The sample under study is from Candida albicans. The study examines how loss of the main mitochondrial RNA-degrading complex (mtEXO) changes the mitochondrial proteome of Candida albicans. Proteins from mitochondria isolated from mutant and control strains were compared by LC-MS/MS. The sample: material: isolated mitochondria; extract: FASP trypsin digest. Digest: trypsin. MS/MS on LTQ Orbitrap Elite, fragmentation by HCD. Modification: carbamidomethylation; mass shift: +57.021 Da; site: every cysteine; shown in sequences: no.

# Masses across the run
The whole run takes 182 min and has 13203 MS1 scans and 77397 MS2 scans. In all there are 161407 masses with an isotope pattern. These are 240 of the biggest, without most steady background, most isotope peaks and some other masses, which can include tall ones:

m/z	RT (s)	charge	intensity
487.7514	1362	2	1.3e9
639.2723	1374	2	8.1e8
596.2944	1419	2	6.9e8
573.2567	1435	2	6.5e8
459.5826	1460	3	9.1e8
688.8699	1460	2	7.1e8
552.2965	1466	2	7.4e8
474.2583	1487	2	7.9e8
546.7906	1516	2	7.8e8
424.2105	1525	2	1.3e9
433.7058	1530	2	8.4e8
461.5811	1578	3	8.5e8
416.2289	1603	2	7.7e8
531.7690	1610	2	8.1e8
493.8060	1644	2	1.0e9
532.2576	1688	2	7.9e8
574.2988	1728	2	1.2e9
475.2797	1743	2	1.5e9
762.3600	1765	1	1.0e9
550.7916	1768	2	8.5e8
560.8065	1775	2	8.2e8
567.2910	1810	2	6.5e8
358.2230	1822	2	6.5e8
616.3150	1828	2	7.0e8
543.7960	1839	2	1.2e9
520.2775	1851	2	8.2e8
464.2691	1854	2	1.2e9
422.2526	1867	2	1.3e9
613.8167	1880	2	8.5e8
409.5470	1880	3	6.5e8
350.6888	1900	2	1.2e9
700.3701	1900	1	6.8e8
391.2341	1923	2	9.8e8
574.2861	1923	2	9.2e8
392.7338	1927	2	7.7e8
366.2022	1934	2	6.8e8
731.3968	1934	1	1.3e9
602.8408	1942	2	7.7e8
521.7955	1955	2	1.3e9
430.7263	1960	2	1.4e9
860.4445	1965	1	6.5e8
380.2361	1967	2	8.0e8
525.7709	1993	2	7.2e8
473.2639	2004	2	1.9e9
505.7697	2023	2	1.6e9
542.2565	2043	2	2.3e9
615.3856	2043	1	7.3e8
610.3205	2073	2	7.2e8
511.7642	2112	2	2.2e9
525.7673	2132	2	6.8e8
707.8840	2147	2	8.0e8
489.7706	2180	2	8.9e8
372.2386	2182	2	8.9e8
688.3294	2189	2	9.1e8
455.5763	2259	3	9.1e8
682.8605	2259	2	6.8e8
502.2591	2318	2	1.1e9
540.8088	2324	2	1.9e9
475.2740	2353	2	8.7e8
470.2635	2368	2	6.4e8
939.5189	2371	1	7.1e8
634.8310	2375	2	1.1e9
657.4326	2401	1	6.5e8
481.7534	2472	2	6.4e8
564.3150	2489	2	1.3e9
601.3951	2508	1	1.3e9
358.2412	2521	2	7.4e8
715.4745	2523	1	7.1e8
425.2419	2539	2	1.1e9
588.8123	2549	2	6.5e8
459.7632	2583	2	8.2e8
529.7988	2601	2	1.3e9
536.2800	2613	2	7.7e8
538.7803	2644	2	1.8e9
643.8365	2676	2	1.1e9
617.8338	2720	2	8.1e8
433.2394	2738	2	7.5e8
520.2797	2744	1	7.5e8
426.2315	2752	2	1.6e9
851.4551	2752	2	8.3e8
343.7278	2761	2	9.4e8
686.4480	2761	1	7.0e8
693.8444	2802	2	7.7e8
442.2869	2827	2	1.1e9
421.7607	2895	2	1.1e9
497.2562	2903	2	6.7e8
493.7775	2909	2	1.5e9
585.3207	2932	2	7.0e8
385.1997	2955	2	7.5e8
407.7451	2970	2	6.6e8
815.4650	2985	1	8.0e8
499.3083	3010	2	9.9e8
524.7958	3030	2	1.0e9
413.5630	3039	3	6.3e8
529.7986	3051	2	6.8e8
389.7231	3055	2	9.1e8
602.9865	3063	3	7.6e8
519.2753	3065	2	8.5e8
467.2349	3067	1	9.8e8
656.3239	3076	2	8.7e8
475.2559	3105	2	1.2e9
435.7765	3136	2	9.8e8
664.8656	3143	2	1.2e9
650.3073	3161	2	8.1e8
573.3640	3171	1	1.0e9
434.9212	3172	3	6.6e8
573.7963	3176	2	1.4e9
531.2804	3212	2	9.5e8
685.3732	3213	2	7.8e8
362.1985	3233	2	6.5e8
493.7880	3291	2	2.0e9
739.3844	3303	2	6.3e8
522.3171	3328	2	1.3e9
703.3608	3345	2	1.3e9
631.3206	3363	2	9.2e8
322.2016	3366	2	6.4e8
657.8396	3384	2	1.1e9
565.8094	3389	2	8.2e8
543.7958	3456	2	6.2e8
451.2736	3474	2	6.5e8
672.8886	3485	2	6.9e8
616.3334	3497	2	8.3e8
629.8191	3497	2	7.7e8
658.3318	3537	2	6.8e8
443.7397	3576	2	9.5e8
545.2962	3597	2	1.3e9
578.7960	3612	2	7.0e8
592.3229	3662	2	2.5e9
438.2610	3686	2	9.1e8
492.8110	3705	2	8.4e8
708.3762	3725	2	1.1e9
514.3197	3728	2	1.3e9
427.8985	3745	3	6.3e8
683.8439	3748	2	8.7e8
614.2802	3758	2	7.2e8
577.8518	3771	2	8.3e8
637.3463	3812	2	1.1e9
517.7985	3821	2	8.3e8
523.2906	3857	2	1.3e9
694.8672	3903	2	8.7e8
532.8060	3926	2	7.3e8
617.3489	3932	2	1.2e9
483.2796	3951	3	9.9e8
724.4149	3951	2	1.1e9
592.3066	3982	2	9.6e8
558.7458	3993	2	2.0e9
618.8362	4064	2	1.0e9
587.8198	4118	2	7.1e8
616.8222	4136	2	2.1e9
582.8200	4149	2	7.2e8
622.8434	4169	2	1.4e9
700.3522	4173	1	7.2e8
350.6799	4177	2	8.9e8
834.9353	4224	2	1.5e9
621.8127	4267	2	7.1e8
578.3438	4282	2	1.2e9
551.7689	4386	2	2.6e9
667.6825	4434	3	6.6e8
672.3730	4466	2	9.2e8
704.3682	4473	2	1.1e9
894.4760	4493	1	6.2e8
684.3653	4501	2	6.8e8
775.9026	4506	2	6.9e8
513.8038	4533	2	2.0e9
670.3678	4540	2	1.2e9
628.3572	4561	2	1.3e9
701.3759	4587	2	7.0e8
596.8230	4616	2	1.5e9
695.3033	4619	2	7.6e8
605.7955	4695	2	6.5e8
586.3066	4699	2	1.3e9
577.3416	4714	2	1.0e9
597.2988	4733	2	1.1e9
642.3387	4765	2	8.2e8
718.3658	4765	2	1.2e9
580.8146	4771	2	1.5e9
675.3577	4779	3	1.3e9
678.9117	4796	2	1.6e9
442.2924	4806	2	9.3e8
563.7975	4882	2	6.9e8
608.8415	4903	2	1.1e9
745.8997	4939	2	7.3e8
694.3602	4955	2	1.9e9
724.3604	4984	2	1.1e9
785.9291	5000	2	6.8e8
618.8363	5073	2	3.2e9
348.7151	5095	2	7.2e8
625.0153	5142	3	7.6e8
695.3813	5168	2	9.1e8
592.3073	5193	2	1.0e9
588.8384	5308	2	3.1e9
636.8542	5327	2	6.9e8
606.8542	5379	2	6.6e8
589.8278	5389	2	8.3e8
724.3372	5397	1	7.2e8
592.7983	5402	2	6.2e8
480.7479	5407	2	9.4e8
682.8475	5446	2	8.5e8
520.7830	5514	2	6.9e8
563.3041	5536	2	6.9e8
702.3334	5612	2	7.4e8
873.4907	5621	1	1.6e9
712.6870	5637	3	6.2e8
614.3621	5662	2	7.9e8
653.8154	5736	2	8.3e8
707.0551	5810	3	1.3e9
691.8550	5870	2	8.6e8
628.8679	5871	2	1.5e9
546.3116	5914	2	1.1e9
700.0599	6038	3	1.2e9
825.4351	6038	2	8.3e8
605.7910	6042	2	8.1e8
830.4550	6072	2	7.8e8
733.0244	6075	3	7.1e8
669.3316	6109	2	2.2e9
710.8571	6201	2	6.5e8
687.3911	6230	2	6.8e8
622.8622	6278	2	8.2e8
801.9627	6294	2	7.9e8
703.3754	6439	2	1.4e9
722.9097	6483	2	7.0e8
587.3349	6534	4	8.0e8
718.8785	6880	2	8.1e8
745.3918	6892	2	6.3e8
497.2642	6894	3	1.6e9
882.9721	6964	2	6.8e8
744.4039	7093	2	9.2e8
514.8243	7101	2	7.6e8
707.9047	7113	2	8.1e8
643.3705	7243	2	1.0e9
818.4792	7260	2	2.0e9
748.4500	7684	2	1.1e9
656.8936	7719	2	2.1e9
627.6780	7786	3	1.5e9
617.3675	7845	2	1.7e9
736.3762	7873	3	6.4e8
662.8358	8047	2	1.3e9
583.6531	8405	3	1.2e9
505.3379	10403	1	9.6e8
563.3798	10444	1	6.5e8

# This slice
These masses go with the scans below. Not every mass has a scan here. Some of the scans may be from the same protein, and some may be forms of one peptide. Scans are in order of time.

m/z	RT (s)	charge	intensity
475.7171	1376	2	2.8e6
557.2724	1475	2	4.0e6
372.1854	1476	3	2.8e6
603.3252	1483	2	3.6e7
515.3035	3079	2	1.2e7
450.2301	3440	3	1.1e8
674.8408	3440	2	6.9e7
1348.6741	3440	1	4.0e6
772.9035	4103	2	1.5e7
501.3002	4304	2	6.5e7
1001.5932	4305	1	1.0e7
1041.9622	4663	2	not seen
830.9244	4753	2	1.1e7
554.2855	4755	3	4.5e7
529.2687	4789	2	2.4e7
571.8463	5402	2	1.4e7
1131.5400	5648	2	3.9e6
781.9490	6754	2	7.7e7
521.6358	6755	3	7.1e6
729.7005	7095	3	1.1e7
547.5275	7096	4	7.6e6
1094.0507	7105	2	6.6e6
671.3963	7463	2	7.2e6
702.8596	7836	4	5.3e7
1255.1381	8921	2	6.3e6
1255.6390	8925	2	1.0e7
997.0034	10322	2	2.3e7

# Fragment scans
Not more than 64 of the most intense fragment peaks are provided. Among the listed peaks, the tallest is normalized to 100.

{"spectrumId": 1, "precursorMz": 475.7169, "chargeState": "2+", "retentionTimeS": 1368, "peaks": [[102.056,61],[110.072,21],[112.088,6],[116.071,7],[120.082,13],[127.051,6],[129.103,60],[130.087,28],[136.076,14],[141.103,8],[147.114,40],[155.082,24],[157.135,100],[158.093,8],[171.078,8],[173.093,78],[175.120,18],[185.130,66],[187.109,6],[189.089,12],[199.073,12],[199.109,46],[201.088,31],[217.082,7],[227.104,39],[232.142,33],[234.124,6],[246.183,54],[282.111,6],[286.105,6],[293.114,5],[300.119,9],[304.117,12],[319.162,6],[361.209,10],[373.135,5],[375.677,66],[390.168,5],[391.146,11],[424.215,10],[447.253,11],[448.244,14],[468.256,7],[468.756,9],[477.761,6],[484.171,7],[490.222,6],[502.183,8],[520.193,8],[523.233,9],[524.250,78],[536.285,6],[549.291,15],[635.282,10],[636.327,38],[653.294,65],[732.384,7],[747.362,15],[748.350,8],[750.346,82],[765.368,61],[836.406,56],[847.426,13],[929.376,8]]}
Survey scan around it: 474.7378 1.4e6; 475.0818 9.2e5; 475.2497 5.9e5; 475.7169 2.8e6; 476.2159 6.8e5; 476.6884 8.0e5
Interpreted peaks:
| m/z | ion |
|---|---|
| 175.120 | y1 +R |
| 232.142 | y2 +G |
| 524.250 | y4 +YE |
| 653.294 | y5 +E |
| 750.346 | y6 +P |
| 375.677 | y6++ |
| 201.088 | b2 +AE |
| 158.093 | y1-NH3 |
| 635.282 | y5-H2O |
| 173.093 | a2 |
| 390.168 | internal PEY |
| 102.056 | imm(E) |
| 112.088 | imm(R-NH3) |
| 136.076 | imm(Y) |
Possible identities:
1. AEPEYEGR (almost certain, 99%)
Probable second peptide in the scan: LAESTSDVK [z=2] - y1 147.114, b2 185.130, y2 246.183, y3 361.209, y4 448.244, y5 549.291, y6 636.327, y7 765.368, y8 836.406

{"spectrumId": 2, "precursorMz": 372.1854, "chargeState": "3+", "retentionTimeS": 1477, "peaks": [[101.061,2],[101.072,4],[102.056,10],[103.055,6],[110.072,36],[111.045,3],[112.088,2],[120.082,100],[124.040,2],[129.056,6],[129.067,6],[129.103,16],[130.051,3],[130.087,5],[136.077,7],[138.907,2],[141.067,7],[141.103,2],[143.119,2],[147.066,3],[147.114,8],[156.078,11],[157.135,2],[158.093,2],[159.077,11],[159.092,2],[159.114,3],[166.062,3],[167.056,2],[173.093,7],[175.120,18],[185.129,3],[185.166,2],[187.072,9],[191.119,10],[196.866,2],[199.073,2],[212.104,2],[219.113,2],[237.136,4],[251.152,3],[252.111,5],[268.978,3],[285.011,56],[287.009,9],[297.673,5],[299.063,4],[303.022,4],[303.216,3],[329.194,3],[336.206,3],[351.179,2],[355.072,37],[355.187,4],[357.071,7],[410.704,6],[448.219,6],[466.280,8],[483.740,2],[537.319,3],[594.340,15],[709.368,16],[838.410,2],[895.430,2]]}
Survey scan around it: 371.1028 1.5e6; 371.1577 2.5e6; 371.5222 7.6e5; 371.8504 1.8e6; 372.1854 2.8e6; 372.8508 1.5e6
Interpreted peaks:
| m/z | ion |
|---|---|
| 175.120 | y1 +R |
| 303.216 | y2 +K |
| 466.280 | y3 +Y |
| 537.319 | y4 +A |
| 594.340 | y5 +G |
| 297.673 | y5++ |
| 709.368 | y6 +D |
| 355.187 | y6++ |
| 838.410 | y7 +E |
| 895.430 | y8 +G |
| 448.219 | y8++ |
| 483.740 | y9++ +A |
| 219.113 | b2 +FA |
| 158.093 | y1-NH3 |
| 410.704 | y7-H2O++ |
| 191.119 | a2 |
| 102.056 | imm(E) |
| 112.088 | imm(R-NH3) |
| 120.082 | imm(F) |
| 136.077 | imm(Y) |
Possible identities:
1. FAGEDGAYKR with an M+1 precursor (almost certain, 99%)

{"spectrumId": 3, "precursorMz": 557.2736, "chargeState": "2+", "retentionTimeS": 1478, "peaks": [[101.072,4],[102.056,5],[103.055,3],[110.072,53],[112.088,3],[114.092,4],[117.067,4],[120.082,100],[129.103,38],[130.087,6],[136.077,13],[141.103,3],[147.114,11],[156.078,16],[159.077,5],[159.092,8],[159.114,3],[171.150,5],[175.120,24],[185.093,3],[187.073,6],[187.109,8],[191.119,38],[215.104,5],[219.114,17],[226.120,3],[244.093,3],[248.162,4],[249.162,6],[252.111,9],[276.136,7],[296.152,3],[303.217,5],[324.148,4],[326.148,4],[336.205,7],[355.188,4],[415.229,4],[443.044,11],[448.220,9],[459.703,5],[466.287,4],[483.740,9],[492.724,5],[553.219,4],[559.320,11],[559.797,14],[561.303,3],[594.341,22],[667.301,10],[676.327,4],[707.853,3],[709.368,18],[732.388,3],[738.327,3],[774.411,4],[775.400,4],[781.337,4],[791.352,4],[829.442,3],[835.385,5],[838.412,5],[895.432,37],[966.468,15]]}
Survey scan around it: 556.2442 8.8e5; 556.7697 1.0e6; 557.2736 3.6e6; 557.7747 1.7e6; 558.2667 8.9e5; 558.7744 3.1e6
Interpreted peaks:
| m/z | ion |
|---|---|
| 175.120 | y1 +R |
| 303.217 | y2 +K |
| 594.341 | y5 +GAY |
| 709.368 | y6 +D |
| 355.188 | y6++ |
| 838.412 | y7 +E |
| 895.432 | y8 +G |
| 448.220 | y8++ |
| 966.468 | y9 +A |
| 483.740 | y9++ |
| 219.114 | b2 +FA |
| 276.136 | b3 +G |
| 191.119 | a2 |
| 159.077 | internal GE-CO |
| 187.073 | internal GE |
| 244.093 | internal DGA |
| 102.056 | imm(E) |
| 112.088 | imm(R-NH3) |
| 120.082 | imm(F) |
| 136.077 | imm(Y) |
Possible identities:
1. FAGEDGAYKR (almost certain, 99%)

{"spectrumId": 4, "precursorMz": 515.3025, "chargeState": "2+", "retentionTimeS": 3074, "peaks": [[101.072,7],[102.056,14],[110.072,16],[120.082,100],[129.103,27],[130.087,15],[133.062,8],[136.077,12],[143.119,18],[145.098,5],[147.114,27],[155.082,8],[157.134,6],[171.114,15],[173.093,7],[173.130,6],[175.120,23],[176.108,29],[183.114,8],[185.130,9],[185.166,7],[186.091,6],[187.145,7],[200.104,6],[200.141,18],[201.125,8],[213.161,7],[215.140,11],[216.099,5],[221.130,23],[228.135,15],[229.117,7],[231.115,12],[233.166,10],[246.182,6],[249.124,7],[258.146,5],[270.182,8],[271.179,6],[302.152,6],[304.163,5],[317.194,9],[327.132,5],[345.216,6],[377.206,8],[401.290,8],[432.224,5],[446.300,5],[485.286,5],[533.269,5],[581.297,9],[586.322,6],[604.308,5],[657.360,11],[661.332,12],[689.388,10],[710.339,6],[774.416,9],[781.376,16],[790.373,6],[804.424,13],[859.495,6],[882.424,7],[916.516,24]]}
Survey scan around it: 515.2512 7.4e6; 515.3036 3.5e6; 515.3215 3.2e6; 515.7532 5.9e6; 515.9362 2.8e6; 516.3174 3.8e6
Interpreted peaks:
| m/z | ion |
|---|---|
| 147.114 | y1 +K |
| 246.182 | y2 +V |
| 446.300 | y4 +TV |
| 689.388 | y6 +NE |
| 859.495 | y8 +GI |
| 916.516 | y9 +G |
| 171.114 | b2 +IG |
| 228.135 | b3 +G |
| 129.103 | y1-H2O |
| 130.087 | y1-NH3 |
| 143.119 | a2 |
| 200.141 | a3 |
| 102.056 | imm(E) |
Possible identities:
1. IGGINETVVK (almost certain, 99%)
Probable second peptide in the scan: FTAEGFTEK [z=2] - b2 249.124, y3 377.206, y5 581.297, y6 710.339, y7 781.376, y8 882.424

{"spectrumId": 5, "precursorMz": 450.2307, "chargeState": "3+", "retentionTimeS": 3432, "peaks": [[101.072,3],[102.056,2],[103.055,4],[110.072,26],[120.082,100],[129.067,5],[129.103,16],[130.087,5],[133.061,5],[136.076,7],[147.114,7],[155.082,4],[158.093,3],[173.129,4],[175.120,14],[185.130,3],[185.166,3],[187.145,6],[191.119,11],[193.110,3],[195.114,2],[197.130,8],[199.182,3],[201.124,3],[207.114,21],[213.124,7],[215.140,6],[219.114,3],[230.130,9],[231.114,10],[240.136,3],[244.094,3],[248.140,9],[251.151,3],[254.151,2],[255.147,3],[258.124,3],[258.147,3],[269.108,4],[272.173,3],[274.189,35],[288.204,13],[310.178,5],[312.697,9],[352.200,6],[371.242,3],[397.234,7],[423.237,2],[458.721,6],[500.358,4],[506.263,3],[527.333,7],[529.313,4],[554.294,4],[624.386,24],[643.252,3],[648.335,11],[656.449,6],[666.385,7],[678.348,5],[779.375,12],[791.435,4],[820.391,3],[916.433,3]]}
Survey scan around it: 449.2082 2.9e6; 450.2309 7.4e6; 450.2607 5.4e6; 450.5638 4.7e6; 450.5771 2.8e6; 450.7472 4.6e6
Interpreted peaks:
| m/z | ion |
|---|---|
| 175.120 | y1 +R |
| 274.189 | y2 +V |
| 195.114 | y3++ +D |
| 648.335 | y6 +GTT |
| 779.375 | y7 +M |
| 916.433 | y8 +H |
| 458.721 | y8++ |
| 219.114 | b2 +FA |
| 158.093 | y1-NH3 |
| 506.263 | y9-H2O++ |
| 191.119 | a2 |
| 187.145 | internal TL-CO |
| 197.130 | internal TL-H2O |
| 215.140 | internal TL |
| 251.151 | internal LH |
| 269.108 | internal HM |
| 352.200 | internal TLH |
| 423.237 | internal ATLH |
| 110.072 | imm(H) |
| 120.082 | imm(F) |
Possible identities:
1. FATLHMGTTDVR (almost certain, 99%)

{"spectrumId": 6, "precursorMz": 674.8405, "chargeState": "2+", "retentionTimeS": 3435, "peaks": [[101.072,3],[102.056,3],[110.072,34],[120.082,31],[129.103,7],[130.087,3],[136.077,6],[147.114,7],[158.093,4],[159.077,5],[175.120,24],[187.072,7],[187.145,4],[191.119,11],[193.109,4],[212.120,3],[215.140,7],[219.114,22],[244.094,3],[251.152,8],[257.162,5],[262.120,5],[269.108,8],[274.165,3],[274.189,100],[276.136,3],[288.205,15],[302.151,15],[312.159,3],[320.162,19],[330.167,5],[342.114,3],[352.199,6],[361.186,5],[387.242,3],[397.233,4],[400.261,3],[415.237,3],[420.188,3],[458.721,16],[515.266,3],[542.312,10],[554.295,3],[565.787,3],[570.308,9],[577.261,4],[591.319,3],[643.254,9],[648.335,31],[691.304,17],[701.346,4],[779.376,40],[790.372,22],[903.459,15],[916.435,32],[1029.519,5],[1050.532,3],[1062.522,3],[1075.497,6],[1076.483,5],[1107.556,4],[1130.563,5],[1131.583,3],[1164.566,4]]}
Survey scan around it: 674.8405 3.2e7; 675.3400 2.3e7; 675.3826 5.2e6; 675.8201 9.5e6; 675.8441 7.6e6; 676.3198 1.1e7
The same neutral mass as scan 5, at another charge and at about the same time. The peaks in common include that scan's b2, y1, y2, y6, y7, y8 and y8++.
Interpreted peaks:
| m/z | ion |
|---|---|
| 175.120 | y1 +R |
| 274.189 | y2 +V |
| 591.319 | y5 +TTD |
| 648.335 | y6 +G |
| 779.376 | y7 +M |
| 916.435 | y8 +H |
| 458.721 | y8++ |
| 1029.519 | y9 +L |
| 515.266 | y9++ |
| 1130.563 | y10 +T |
| 565.787 | y10++ |
| 219.114 | b2 +FA |
| 320.162 | b3 +T |
| 570.308 | b5 +LH |
| 701.346 | b6 +M |
| 1075.497 | b10 |
| 158.093 | y1-NH3 |
| 257.162 | y2-NH3 |
| 302.151 | b3-H2O |
| 415.237 | b4-H2O |
| 191.119 | a2 |
| 542.312 | a5 |
| 159.077 | internal GT |
| 187.145 | internal TL-CO |
| 215.140 | internal TL |
| 251.152 | internal LH |
| 269.108 | internal HM |
| 352.199 | internal TLH |
| 110.072 | imm(H) |
| 120.082 | imm(F) |
Possible identities:
1. FATLHMGTTDVR (almost certain, 99%)

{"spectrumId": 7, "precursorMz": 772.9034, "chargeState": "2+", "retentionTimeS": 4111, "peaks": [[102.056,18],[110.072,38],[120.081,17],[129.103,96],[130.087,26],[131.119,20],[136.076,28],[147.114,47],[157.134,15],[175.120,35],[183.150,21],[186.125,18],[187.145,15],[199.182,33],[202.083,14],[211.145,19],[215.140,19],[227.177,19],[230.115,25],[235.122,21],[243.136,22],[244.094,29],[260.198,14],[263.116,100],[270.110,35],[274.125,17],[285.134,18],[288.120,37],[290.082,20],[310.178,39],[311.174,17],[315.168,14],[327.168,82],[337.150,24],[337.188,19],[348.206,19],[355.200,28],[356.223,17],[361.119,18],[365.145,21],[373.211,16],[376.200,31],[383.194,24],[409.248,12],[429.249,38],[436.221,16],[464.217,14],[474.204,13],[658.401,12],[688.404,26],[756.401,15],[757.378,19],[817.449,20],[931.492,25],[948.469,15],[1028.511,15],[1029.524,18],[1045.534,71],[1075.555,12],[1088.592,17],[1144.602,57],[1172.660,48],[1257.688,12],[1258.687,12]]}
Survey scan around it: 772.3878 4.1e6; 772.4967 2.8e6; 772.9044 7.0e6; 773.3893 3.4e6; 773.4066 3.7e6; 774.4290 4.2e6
Interpreted peaks:
| m/z | ion |
|---|---|
| 175.120 | y1 +R |
| 688.404 | y6 |
| 817.449 | y7 +E |
| 931.492 | y8 +N |
| 1045.534 | y9 +N |
| 1144.602 | y10 +V |
| 1257.688 | y11 +I |
| 288.120 | b3 +EGT |
| 1028.511 | y9-NH3 |
| 270.110 | b3-H2O |
| 383.194 | b4-H2O |
| 102.056 | a1 |
| 356.223 | internal EII |
| 1258.687 | y11 isotope |
Possible identities:
1. EGTIVNNESAEIIR (almost certain, 99%)

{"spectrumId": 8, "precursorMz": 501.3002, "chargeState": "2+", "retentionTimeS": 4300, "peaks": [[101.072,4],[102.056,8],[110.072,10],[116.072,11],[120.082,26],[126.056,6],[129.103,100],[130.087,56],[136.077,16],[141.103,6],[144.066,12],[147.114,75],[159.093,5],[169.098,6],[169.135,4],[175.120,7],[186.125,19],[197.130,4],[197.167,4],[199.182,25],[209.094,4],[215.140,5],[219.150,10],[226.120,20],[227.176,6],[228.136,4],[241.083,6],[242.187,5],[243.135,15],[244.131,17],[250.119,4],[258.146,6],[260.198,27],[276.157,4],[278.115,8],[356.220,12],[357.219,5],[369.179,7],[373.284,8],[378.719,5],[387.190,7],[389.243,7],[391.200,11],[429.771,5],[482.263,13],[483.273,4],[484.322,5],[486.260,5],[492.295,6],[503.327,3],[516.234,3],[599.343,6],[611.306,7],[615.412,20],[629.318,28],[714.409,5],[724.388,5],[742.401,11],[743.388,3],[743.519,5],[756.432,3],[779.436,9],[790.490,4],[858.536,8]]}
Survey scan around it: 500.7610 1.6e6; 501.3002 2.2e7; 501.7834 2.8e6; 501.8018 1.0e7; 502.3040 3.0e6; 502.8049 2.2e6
Interpreted peaks:
| m/z | ion |
|---|---|
| 147.114 | y1 +K |
| 260.198 | y2 +L |
| 373.284 | y3 +I |
| 615.412 | y5 +IE |
| 858.536 | y7 +DK |
| 429.771 | y7++ |
| 144.066 | b1 +[Acetyl]-T |
| 387.190 | b3 +DK |
| 629.318 | b5 +IE |
| 742.401 | b6 +I |
| 129.103 | y1-H2O |
| 130.087 | y1-NH3 |
| 242.187 | y2-H2O |
| 241.083 | b2-H2O |
| 369.179 | b3-H2O |
| 482.263 | b4-H2O |
| 611.306 | b5-H2O |
| 724.388 | b6-H2O |
| 116.072 | a1 |
| 714.409 | a6 |
| 492.295 | parent-H2O++ |
| 199.182 | internal IL-CO |
| 215.140 | internal IE-CO |
| 227.176 | internal IL |
| 243.135 | internal IE |
| 244.131 | internal DK |
| 356.220 | internal IEI |
| 357.219 | internal DKI |
| 486.260 | internal DKIE |
| 102.056 | imm(E) |
Possible identities:
1. [Acetyl]-TDKIEILK (almost certain, 99%)

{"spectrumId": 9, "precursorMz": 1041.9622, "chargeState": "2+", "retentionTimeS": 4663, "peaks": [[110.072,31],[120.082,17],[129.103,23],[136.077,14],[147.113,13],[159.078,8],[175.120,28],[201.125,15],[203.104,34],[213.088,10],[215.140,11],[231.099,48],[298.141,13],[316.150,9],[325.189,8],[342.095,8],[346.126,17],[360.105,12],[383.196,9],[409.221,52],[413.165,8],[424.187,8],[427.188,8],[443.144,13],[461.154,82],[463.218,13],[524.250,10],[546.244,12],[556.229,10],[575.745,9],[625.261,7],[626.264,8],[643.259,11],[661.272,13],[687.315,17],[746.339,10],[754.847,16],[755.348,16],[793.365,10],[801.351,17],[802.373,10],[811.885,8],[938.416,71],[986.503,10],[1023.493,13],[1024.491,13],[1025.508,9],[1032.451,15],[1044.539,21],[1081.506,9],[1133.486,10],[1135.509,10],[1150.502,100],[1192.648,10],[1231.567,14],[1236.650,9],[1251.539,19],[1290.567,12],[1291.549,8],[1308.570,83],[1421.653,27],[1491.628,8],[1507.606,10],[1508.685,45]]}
Interpreted peaks:
| m/z | ion |
|---|---|
| 175.120 | y1 +R |
| 409.221 | y3 +FS |
| 524.250 | y4 +D |
| 687.315 | y5 +Y |
| 801.351 | y6 +N |
| 938.416 | y7 +H |
| 1150.502 | y9 +PD |
| 1251.539 | y10 +T |
| 1308.570 | y11 +G |
| 1421.653 | y12 +L |
| 1508.685 | y13 +S |
| 754.847 | y13++ |
| 231.099 | b2 +TE |
| 346.126 | b3 +D |
| 461.154 | b4 +D |
| 661.272 | b6 +IS |
| 1290.567 | y11-H2O |
| 1291.549 | y11-NH3 |
| 746.339 | y13-NH3++ |
| 213.088 | b2-H2O |
| 443.144 | b4-H2O |
| 556.229 | b5-H2O |
| 643.259 | b6-H2O |
| 203.104 | a2 |
| 1032.451 | parent-H2O++ |
| 159.078 | internal GT |
| 201.125 | internal IS |
| 298.141 | internal DIS-H2O |
| 316.150 | internal DIS |
| 342.095 | internal EDD-H2O |
| 360.105 | internal EDD |
| 110.072 | imm(H) |
| 120.082 | imm(F) |
| 136.077 | imm(Y) |
| 755.348 | y13++ isotope |
Possible identities:
1. TEDDISLGTPDHNYDFSR with an M+1 precursor (almost certain, 99%)

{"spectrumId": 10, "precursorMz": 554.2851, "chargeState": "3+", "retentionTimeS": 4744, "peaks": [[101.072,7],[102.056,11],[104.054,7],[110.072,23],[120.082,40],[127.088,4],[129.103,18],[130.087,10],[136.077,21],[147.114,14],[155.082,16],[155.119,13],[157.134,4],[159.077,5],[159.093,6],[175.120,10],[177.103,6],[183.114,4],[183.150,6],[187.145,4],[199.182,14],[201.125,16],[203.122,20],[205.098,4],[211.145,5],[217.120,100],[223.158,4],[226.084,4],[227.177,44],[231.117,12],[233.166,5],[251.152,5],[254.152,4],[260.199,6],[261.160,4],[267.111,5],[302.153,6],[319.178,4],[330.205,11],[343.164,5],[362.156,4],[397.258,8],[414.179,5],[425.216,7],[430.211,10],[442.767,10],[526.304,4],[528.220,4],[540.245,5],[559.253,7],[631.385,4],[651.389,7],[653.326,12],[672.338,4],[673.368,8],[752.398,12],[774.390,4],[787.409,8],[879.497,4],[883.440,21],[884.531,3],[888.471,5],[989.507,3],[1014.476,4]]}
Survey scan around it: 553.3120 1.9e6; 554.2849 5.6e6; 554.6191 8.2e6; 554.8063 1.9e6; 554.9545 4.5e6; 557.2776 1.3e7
Interpreted peaks:
| m/z | ion |
|---|---|
| 147.114 | y1 +K |
| 260.199 | y2 +I |
| 397.258 | y3 +H |
| 526.304 | y4 +E |
| 673.368 | y5 +F |
| 787.409 | y6 +N |
| 888.471 | y7 +T |
| 989.507 | y8 +T |
| 774.390 | y13++ |
| 211.145 | b2 +IP |
| 672.338 | b6 |
| 129.103 | y1-H2O |
| 130.087 | y1-NH3 |
| 183.150 | a2 |
| 302.153 | internal PGF |
| 414.179 | internal FEH |
| 430.211 | internal PGFQ |
| 528.220 | internal NFEH |
| 559.253 | internal PGFQE |
| 101.072 | imm(Q) |
| 102.056 | imm(E) |
| 110.072 | imm(H) |
| 120.082 | imm(F) |
Possible identities:
1. IPGFQETTNFEHIK (almost certain, 99%)

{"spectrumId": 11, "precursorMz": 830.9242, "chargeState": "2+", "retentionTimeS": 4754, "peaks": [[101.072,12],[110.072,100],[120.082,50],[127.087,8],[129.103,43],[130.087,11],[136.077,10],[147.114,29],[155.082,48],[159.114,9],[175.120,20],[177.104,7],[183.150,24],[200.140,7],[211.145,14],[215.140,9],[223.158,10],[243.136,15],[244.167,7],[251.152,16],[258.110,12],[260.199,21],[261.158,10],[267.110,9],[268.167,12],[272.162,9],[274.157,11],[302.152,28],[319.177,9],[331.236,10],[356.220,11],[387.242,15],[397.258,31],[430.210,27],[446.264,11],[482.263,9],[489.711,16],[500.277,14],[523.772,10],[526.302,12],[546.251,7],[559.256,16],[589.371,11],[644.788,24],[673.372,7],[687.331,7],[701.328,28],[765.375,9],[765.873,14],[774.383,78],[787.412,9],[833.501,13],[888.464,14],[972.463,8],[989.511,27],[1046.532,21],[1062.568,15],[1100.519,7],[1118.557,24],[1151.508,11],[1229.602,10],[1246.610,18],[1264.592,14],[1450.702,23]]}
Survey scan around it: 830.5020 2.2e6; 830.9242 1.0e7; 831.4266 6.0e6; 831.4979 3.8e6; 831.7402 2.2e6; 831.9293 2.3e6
The same neutral mass as scan 10, in a different charge state and at about the same time. Shared peaks include scan 10's y2, y3, y4, y5, y6, y7, y8 and y13++.
Interpreted peaks:
| m/z | ion |
|---|---|
| 147.114 | y1 +K |
| 260.199 | y2 +I |
| 397.258 | y3 +H |
| 526.302 | y4 +E |
| 673.372 | y5 +F |
| 787.412 | y6 +N |
| 888.464 | y7 +T |
| 989.511 | y8 +T |
| 1118.557 | y9 +E |
| 1246.610 | y10 +Q |
| 1450.702 | y12 +GF |
| 774.383 | y13++ +P |
| 211.145 | b2 +IP |
| 268.167 | b3 +G |
| 1264.592 | b11 |
| 701.328 | b12++ +H |
| 129.103 | y1-H2O |
| 130.087 | y1-NH3 |
| 765.375 | y13-H2O++ |
| 765.873 | y13-NH3++ |
| 183.150 | a2 |
| 127.087 | internal PG-CO |
| 155.082 | internal PG |
| 223.158 | internal HI-CO |
| 251.152 | internal HI |
| 258.110 | internal QE |
| 267.110 | internal EH |
| 302.152 | internal PGF |
| 430.210 | internal PGFQ |
| 559.256 | internal PGFQE |
| 101.072 | imm(Q) |
| 110.072 | imm(H) |
| 120.082 | imm(F) |
Possible identities:
1. IPGFQETTNFEHIK (almost certain, 99%)

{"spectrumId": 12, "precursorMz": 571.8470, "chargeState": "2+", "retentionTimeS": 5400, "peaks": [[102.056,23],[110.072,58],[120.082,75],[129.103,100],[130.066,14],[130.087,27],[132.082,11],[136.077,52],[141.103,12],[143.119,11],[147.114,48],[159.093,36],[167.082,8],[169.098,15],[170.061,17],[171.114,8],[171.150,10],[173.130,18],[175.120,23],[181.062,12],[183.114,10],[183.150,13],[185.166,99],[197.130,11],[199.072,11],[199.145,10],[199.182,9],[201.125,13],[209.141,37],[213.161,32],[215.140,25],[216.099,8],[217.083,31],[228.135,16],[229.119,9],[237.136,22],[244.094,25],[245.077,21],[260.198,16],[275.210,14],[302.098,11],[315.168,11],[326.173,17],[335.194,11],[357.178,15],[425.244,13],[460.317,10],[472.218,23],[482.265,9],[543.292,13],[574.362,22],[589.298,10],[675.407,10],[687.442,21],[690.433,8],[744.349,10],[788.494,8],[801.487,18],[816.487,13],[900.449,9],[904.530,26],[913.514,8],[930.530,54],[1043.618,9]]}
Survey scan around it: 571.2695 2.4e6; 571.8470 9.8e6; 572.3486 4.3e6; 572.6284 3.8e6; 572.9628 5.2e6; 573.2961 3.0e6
Interpreted peaks:
| m/z | ion |
|---|---|
| 147.114 | y1 +K |
| 260.198 | y2 +I |
| 460.317 | y4 +SL |
| 574.362 | y5 +N |
| 687.442 | y6 +I |
| 816.487 | y7 +E |
| 930.530 | y8 +N |
| 1043.618 | y9 +L |
| 213.161 | b2 +VL |
| 129.103 | y1-H2O |
| 130.087 | y1-NH3 |
| 185.166 | a2 |
| 315.168 | internal INS |
| 357.178 | internal LNE |
| 102.056 | imm(E) |
Possible identities:
1. VLNEINSLIK (almost certain, 99%)
Probable second peptide in the scan: DEGVDFFSTK [z=2] - b2 245.077, b3 302.098, y3 335.194, y4 482.265, y8 900.449

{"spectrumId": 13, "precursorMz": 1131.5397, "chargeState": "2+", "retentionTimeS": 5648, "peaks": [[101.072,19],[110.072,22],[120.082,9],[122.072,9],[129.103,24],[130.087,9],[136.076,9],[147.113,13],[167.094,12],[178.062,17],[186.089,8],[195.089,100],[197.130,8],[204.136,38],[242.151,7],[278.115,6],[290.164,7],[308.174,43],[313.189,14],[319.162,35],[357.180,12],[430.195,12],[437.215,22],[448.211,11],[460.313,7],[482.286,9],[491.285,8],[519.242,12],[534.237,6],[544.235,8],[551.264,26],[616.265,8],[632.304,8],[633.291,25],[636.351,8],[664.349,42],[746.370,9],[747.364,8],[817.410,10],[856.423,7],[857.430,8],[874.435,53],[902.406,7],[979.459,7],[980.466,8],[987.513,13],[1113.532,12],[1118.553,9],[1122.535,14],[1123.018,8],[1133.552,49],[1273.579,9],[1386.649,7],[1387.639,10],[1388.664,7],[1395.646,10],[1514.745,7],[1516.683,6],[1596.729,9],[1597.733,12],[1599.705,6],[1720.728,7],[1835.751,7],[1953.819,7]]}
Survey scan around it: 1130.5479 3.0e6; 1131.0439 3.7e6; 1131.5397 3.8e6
Interpreted peaks:
| m/z | ion |
|---|---|
| 147.113 | y1 +K |
| 204.136 | y2 +G |
| 186.089 | b3 +GGA |
| 1113.532 | b13 |
| 129.103 | y1-H2O |
| 130.087 | y1-NH3 |
| 1122.535 | parent-NH3++ |
Possible identities:
1. GGAKNGSSSGGRPNGDTSNGNGKGK with an M+1 precursor (less likely, 25%)
2. NAFYAMINYGKNEIDEDVR (less likely, 20%)
The evidence is split between these peptides.

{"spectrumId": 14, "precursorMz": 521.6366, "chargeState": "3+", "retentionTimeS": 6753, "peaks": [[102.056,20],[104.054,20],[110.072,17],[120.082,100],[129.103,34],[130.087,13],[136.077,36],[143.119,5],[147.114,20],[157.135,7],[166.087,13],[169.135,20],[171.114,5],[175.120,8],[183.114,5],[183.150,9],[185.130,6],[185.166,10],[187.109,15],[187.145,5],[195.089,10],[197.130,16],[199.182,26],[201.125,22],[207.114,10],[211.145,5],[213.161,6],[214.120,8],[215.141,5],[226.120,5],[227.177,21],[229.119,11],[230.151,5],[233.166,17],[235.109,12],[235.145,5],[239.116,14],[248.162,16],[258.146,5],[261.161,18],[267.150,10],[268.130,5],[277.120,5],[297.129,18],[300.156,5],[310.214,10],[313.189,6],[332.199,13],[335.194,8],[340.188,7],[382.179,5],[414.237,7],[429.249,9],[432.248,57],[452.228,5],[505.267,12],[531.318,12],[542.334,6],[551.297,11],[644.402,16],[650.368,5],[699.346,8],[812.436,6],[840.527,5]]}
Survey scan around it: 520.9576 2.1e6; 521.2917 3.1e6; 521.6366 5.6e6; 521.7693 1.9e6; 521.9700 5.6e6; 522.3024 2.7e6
Interpreted peaks:
| m/z | ion |
|---|---|
| 147.114 | y1 +K |
| 248.162 | y2 +T |
| 335.194 | y3 +S |
| 432.248 | y4 +P |
| 531.318 | y5 +V |
| 644.402 | y6 +I |
| 840.527 | y8 +PV |
| 261.161 | b2 +LF |
| 332.199 | b3 +A |
| 129.103 | y1-H2O |
| 130.087 | y1-NH3 |
| 230.151 | y2-H2O |
| 414.237 | y4-H2O |
| 233.166 | a2 |
| 169.135 | internal PV-CO |
| 185.166 | internal VI-CO |
| 197.130 | internal PV |
| 201.125 | internal VE-CO |
| 207.114 | internal AY-CO |
| 213.161 | internal VI |
| 229.119 | internal VE |
| 235.109 | internal AY |
| 310.214 | internal PVI |
| 382.179 | internal FAY |
| 102.056 | imm(E) |
| 120.082 | imm(F) |
| 136.077 | imm(Y) |
Possible identities:
1. LFAYVEPVIVPSTK (almost certain, 99%)
Probable second peptide in the scan: THVNVVVIGHVDSGK [z=3] - b2 239.116, b4 452.228, y5 505.267, b5 551.297, b6 650.368, y7 699.346, y8 812.436

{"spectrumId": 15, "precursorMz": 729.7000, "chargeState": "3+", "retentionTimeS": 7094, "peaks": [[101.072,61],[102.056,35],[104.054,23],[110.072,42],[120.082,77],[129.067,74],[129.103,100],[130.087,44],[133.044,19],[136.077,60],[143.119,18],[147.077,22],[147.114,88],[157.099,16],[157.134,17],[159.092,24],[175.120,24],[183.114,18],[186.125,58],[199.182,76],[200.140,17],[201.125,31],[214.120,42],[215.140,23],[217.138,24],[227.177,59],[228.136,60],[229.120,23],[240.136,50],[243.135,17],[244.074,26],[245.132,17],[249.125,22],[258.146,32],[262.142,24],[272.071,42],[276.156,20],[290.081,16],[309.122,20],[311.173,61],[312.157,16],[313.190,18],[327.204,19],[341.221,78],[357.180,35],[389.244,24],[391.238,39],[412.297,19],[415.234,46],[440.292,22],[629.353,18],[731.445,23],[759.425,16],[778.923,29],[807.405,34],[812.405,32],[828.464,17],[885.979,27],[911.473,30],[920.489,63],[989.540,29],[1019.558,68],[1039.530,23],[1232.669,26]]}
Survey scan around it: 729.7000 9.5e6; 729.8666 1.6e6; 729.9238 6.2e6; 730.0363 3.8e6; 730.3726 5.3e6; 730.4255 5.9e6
Interpreted peaks:
| m/z | ion |
|---|---|
| 147.114 | y1 +K |
| 276.156 | y2 +E |
| 389.244 | y3 +L |
| 778.923 | y13++ |
| 828.464 | y14++ +V |
| 290.081 | b2 +EC |
| 129.103 | y1-H2O |
| 130.087 | y1-NH3 |
| 258.146 | y2-H2O |
| 272.071 | b2-H2O |
| 102.056 | a1 |
| 101.072 | imm(Q) |
| 110.072 | imm(H) |
| 120.082 | imm(F) |
| 133.044 | imm(C(cam)) |
Possible identities:
1. ECQNVFDHLDKVEAILEK (highly likely, 90%)
Probable second peptide in the scan: INEIEEINLPFK [z=2] - b2 228.136, b3 357.180, y3 391.238, y6 731.445, y8 989.540

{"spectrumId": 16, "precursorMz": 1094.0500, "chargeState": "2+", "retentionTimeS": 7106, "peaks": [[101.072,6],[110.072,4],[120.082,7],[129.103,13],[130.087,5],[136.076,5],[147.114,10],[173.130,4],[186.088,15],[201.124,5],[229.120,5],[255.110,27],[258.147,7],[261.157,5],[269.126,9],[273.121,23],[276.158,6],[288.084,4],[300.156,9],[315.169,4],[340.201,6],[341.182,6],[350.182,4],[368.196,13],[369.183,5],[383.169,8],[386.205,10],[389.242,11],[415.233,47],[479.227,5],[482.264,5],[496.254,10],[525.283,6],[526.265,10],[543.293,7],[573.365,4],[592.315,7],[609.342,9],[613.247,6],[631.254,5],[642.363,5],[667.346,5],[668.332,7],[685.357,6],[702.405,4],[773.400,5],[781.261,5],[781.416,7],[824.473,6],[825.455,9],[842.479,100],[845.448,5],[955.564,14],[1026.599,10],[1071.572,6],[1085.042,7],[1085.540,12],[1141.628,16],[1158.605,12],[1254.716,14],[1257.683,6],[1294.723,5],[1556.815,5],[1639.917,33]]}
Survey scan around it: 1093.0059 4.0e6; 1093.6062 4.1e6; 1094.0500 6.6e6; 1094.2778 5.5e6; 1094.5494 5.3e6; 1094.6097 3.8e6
The same neutral mass as scan 15, at another charge and at about the same time. Shared peaks include scan 15's y1, y2 and y3.
Interpreted peaks:
| m/z | ion |
|---|---|
| 147.114 | y1 +K |
| 276.158 | y2 +E |
| 389.242 | y3 +L |
| 573.365 | y5 +AI |
| 702.405 | y6 +E |
| 631.254 | b5 |
| 129.103 | y1-H2O |
| 130.087 | y1-NH3 |
| 258.147 | y2-H2O |
| 1026.599 | y9-H2O |
| 613.247 | b5-H2O |
| 1085.042 | parent-H2O++ |
| 1085.540 | parent-NH3++ |
| 101.072 | imm(Q) |
| 110.072 | imm(H) |
| 120.082 | imm(F) |
Possible identities:
1. ECQNVFDHLDKVEAILEK (highly likely, 90%)

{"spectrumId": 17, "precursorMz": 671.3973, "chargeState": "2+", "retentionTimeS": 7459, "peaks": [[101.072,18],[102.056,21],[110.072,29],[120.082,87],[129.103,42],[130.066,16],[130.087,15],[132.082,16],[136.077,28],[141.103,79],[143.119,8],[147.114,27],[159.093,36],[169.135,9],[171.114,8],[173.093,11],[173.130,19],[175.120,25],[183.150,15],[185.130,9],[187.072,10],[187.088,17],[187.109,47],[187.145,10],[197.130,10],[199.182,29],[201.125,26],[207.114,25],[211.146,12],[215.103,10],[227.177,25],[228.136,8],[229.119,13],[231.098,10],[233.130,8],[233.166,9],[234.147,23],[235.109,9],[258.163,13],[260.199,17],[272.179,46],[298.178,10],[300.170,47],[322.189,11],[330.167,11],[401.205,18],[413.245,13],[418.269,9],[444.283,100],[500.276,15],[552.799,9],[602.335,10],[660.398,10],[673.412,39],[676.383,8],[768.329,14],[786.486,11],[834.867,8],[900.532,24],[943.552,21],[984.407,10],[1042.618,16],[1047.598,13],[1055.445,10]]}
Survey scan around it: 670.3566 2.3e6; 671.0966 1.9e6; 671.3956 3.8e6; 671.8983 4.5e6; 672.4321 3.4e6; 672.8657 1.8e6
Interpreted peaks:
| m/z | ion |
|---|---|
| 147.114 | y1 +K |
| 234.147 | y2 +S |
| 444.283 | y4 +PL |
| 943.552 | y9 |
| 1042.618 | y10 +V |
| 300.170 | b2 +IW |
| 129.103 | y1-H2O |
| 130.087 | y1-NH3 |
| 413.245 | y8-NH3++ |
| 272.179 | a2 |
| 298.178 | internal PLS |
| 330.167 | internal TDI |
| 401.205 | internal TDIA |
| 159.093 | imm(W) |
Possible identities:
1. IWVTDIAVPLSK (highly likely, 90%)

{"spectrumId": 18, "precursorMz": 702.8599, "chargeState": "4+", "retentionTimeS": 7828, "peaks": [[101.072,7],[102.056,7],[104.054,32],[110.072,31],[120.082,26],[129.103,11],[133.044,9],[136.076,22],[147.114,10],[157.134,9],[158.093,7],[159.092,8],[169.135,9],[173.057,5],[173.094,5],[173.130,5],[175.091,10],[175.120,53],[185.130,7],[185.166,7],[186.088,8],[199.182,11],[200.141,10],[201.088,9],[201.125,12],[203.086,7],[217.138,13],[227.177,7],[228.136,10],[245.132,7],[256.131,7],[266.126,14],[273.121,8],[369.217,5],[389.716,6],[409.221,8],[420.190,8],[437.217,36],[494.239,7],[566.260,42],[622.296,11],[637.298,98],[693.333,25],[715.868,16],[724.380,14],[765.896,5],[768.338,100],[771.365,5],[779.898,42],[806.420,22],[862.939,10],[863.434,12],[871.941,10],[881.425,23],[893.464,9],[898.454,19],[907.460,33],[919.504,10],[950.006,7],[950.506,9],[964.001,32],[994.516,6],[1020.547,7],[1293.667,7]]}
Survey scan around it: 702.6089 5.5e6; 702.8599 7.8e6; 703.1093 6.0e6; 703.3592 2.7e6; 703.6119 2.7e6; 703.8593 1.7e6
Interpreted peaks: no assignments
Possible identities: no reliable match

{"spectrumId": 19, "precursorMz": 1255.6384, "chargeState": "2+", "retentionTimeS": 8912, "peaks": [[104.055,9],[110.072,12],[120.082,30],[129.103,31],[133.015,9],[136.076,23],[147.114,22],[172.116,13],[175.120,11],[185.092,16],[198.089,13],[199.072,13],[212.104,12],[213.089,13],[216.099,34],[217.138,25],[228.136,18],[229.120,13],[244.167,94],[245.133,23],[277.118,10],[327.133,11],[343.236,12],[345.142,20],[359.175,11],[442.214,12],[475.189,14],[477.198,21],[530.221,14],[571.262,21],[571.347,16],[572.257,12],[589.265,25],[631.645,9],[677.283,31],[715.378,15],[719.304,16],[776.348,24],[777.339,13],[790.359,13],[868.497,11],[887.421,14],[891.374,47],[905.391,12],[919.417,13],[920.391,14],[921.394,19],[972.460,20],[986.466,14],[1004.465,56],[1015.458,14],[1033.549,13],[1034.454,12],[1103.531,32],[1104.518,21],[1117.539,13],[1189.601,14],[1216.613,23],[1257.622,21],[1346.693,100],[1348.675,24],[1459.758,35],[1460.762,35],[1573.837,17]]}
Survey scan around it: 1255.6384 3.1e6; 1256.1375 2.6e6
Interpreted peaks:
| m/z | ion |
|---|---|
| 147.114 | y1 +K |
| 244.167 | y2 +P |
| 343.236 | y3 +V |
| 571.347 | y5 +DL |
| 1033.549 | y9 |
| 1346.693 | y12 +PSE |
| 1459.758 | y13 +L |
| 1189.601 | y21++ |
| 245.133 | b2 +ML |
| 359.175 | b3 +N |
| 589.265 | b5 +TE |
| 129.103 | y1-H2O |
| 442.214 | b4-H2O |
| 571.262 | b5-H2O |
| 719.304 | b6-NH3 |
| 920.391 | b8-NH3 |
| 217.138 | a2 |
| 327.133 | internal NTE-H2O |
| 345.142 | internal NTE |
| 477.198 | internal PSEY |
| 677.283 | internal PSEYAE |
| 104.055 | imm(M) |
| 120.082 | imm(F) |
| 136.076 | imm(Y) |
| 921.394 | b8-NH3 isotope |
| 1460.762 | y13 isotope |
Possible identities:
1. MLNTEFNSILPSEYAEVDLVPK with an M+1 precursor (highly likely, 90%)
2. MLNTEFN[Deamidated]SILPSEYAEVDLVPK (less likely, 10%)
Deamidation and a 13C precursor both add about 1 Da.

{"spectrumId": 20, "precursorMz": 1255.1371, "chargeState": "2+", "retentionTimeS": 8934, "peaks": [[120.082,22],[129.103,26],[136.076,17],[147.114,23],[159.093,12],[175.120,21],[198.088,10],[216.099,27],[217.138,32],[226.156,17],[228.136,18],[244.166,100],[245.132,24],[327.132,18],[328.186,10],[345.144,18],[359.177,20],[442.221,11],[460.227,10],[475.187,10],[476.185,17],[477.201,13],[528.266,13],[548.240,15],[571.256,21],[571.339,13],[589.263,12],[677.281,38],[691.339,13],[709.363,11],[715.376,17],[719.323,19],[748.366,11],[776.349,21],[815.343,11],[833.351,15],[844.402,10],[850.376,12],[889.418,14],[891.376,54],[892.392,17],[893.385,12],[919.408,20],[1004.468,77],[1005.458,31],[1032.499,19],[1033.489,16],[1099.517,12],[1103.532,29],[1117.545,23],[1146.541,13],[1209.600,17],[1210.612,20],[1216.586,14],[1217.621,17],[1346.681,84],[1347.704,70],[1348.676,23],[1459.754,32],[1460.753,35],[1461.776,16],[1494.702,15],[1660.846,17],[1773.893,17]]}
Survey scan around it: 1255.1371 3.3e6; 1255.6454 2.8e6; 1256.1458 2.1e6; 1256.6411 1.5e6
Interpreted peaks:
| m/z | ion |
|---|---|
| 147.114 | y1 +K |
| 244.166 | y2 +P |
| 571.339 | y5 +DLV |
| 1346.681 | y12 |
| 1459.754 | y13 +L |
| 1773.893 | y16 +NSI |
| 245.132 | b2 +ML |
| 359.177 | b3 +N |
| 460.227 | b4 +T |
| 589.263 | b5 +E |
| 850.376 | b7 +FN |
| 129.103 | y1-H2O |
| 226.156 | y2-H2O |
| 571.256 | b5-H2O |
| 833.351 | b7-NH3 |
| 919.408 | b8-H2O |
| 1032.499 | b9-H2O |
| 1146.541 | b10-NH3 |
| 217.138 | a2 |
| 328.186 | internal VDL |
| 477.201 | internal PSEY |
| 677.281 | internal PSEYAE |
| 120.082 | imm(F) |
| 136.076 | imm(Y) |
| 1460.753 | y13 isotope |
Possible identities:
1. MLNTEFNSILPSEYAEVDLVPK (almost certain, 99%)

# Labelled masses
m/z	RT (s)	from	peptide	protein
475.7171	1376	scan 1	AEPEYEGR	ECM4
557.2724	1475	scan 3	FAGEDGAYKR	ECM4
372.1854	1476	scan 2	FAGEDGAYKR with an M+1 precursor	ECM4
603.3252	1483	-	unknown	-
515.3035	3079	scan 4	IGGINETVVK	DLD2
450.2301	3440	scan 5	FATLHMGTTDVR	RPL31B
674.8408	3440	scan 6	FATLHMGTTDVR	RPL31B
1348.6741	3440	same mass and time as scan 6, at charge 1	FATLHMGTTDVR	RPL31B
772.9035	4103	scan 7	EGTIVNNESAEIIR	ECM4
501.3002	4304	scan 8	[Acetyl]-TDKIEILK	ECM4
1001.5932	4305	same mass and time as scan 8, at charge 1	[Acetyl]-TDKIEILK	ECM4
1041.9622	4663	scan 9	TEDDISLGTPDHNYDFSR with an M+1 precursor	ECM4
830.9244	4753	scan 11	IPGFQETTNFEHIK	ECM4
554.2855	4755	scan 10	IPGFQETTNFEHIK	ECM4
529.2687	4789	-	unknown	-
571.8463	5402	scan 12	VLNEINSLIK	DLD2
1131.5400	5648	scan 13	GGAKNGSSSGGRPNGDTSNGNGKGK with an M+1 precursor (only a guess)	-
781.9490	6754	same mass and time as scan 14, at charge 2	LFAYVEPVIVPSTK	RPL31B
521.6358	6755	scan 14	LFAYVEPVIVPSTK	RPL31B
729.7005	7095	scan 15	ECQNVFDHLDKVEAILEK	ECM4
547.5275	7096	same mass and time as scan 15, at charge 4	ECQNVFDHLDKVEAILEK	ECM4
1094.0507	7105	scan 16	ECQNVFDHLDKVEAILEK	ECM4
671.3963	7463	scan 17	IWVTDIAVPLSK	DLD2
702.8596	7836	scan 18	unknown	-
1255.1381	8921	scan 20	MLNTEFNSILPSEYAEVDLVPK	ECM4
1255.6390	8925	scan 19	MLNTEFNSILPSEYAEVDLVPK with an M+1 precursor	ECM4
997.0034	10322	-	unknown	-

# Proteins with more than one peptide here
- Scans 1, 2, 3, 7, 8, 9, 10, 11, 15, 16, 19 and 20: 8 peptides of Glutathione S-transferase omega-like 2 (ECM4, A0A1D8PS56). These scans cover residues 2-19, 97-114, 122-129, 140-175, 211-228 and 291-304 of its 334 residues.
- Scans 4, 12 and 17: 3 peptides of D-lactate dehydrogenase (cytochrome) (DLD2, Q5ADT6). These scans cover residues 341-350, 405-416 and 420-429 of its 533 residues.
- Scans 5, 6 and 14: 2 peptides of Large ribosomal subunit protein eL31 (RPL31B, A0A1D8PHF5). These scans cover residues 38-49 and 88-101 of its 112 residues.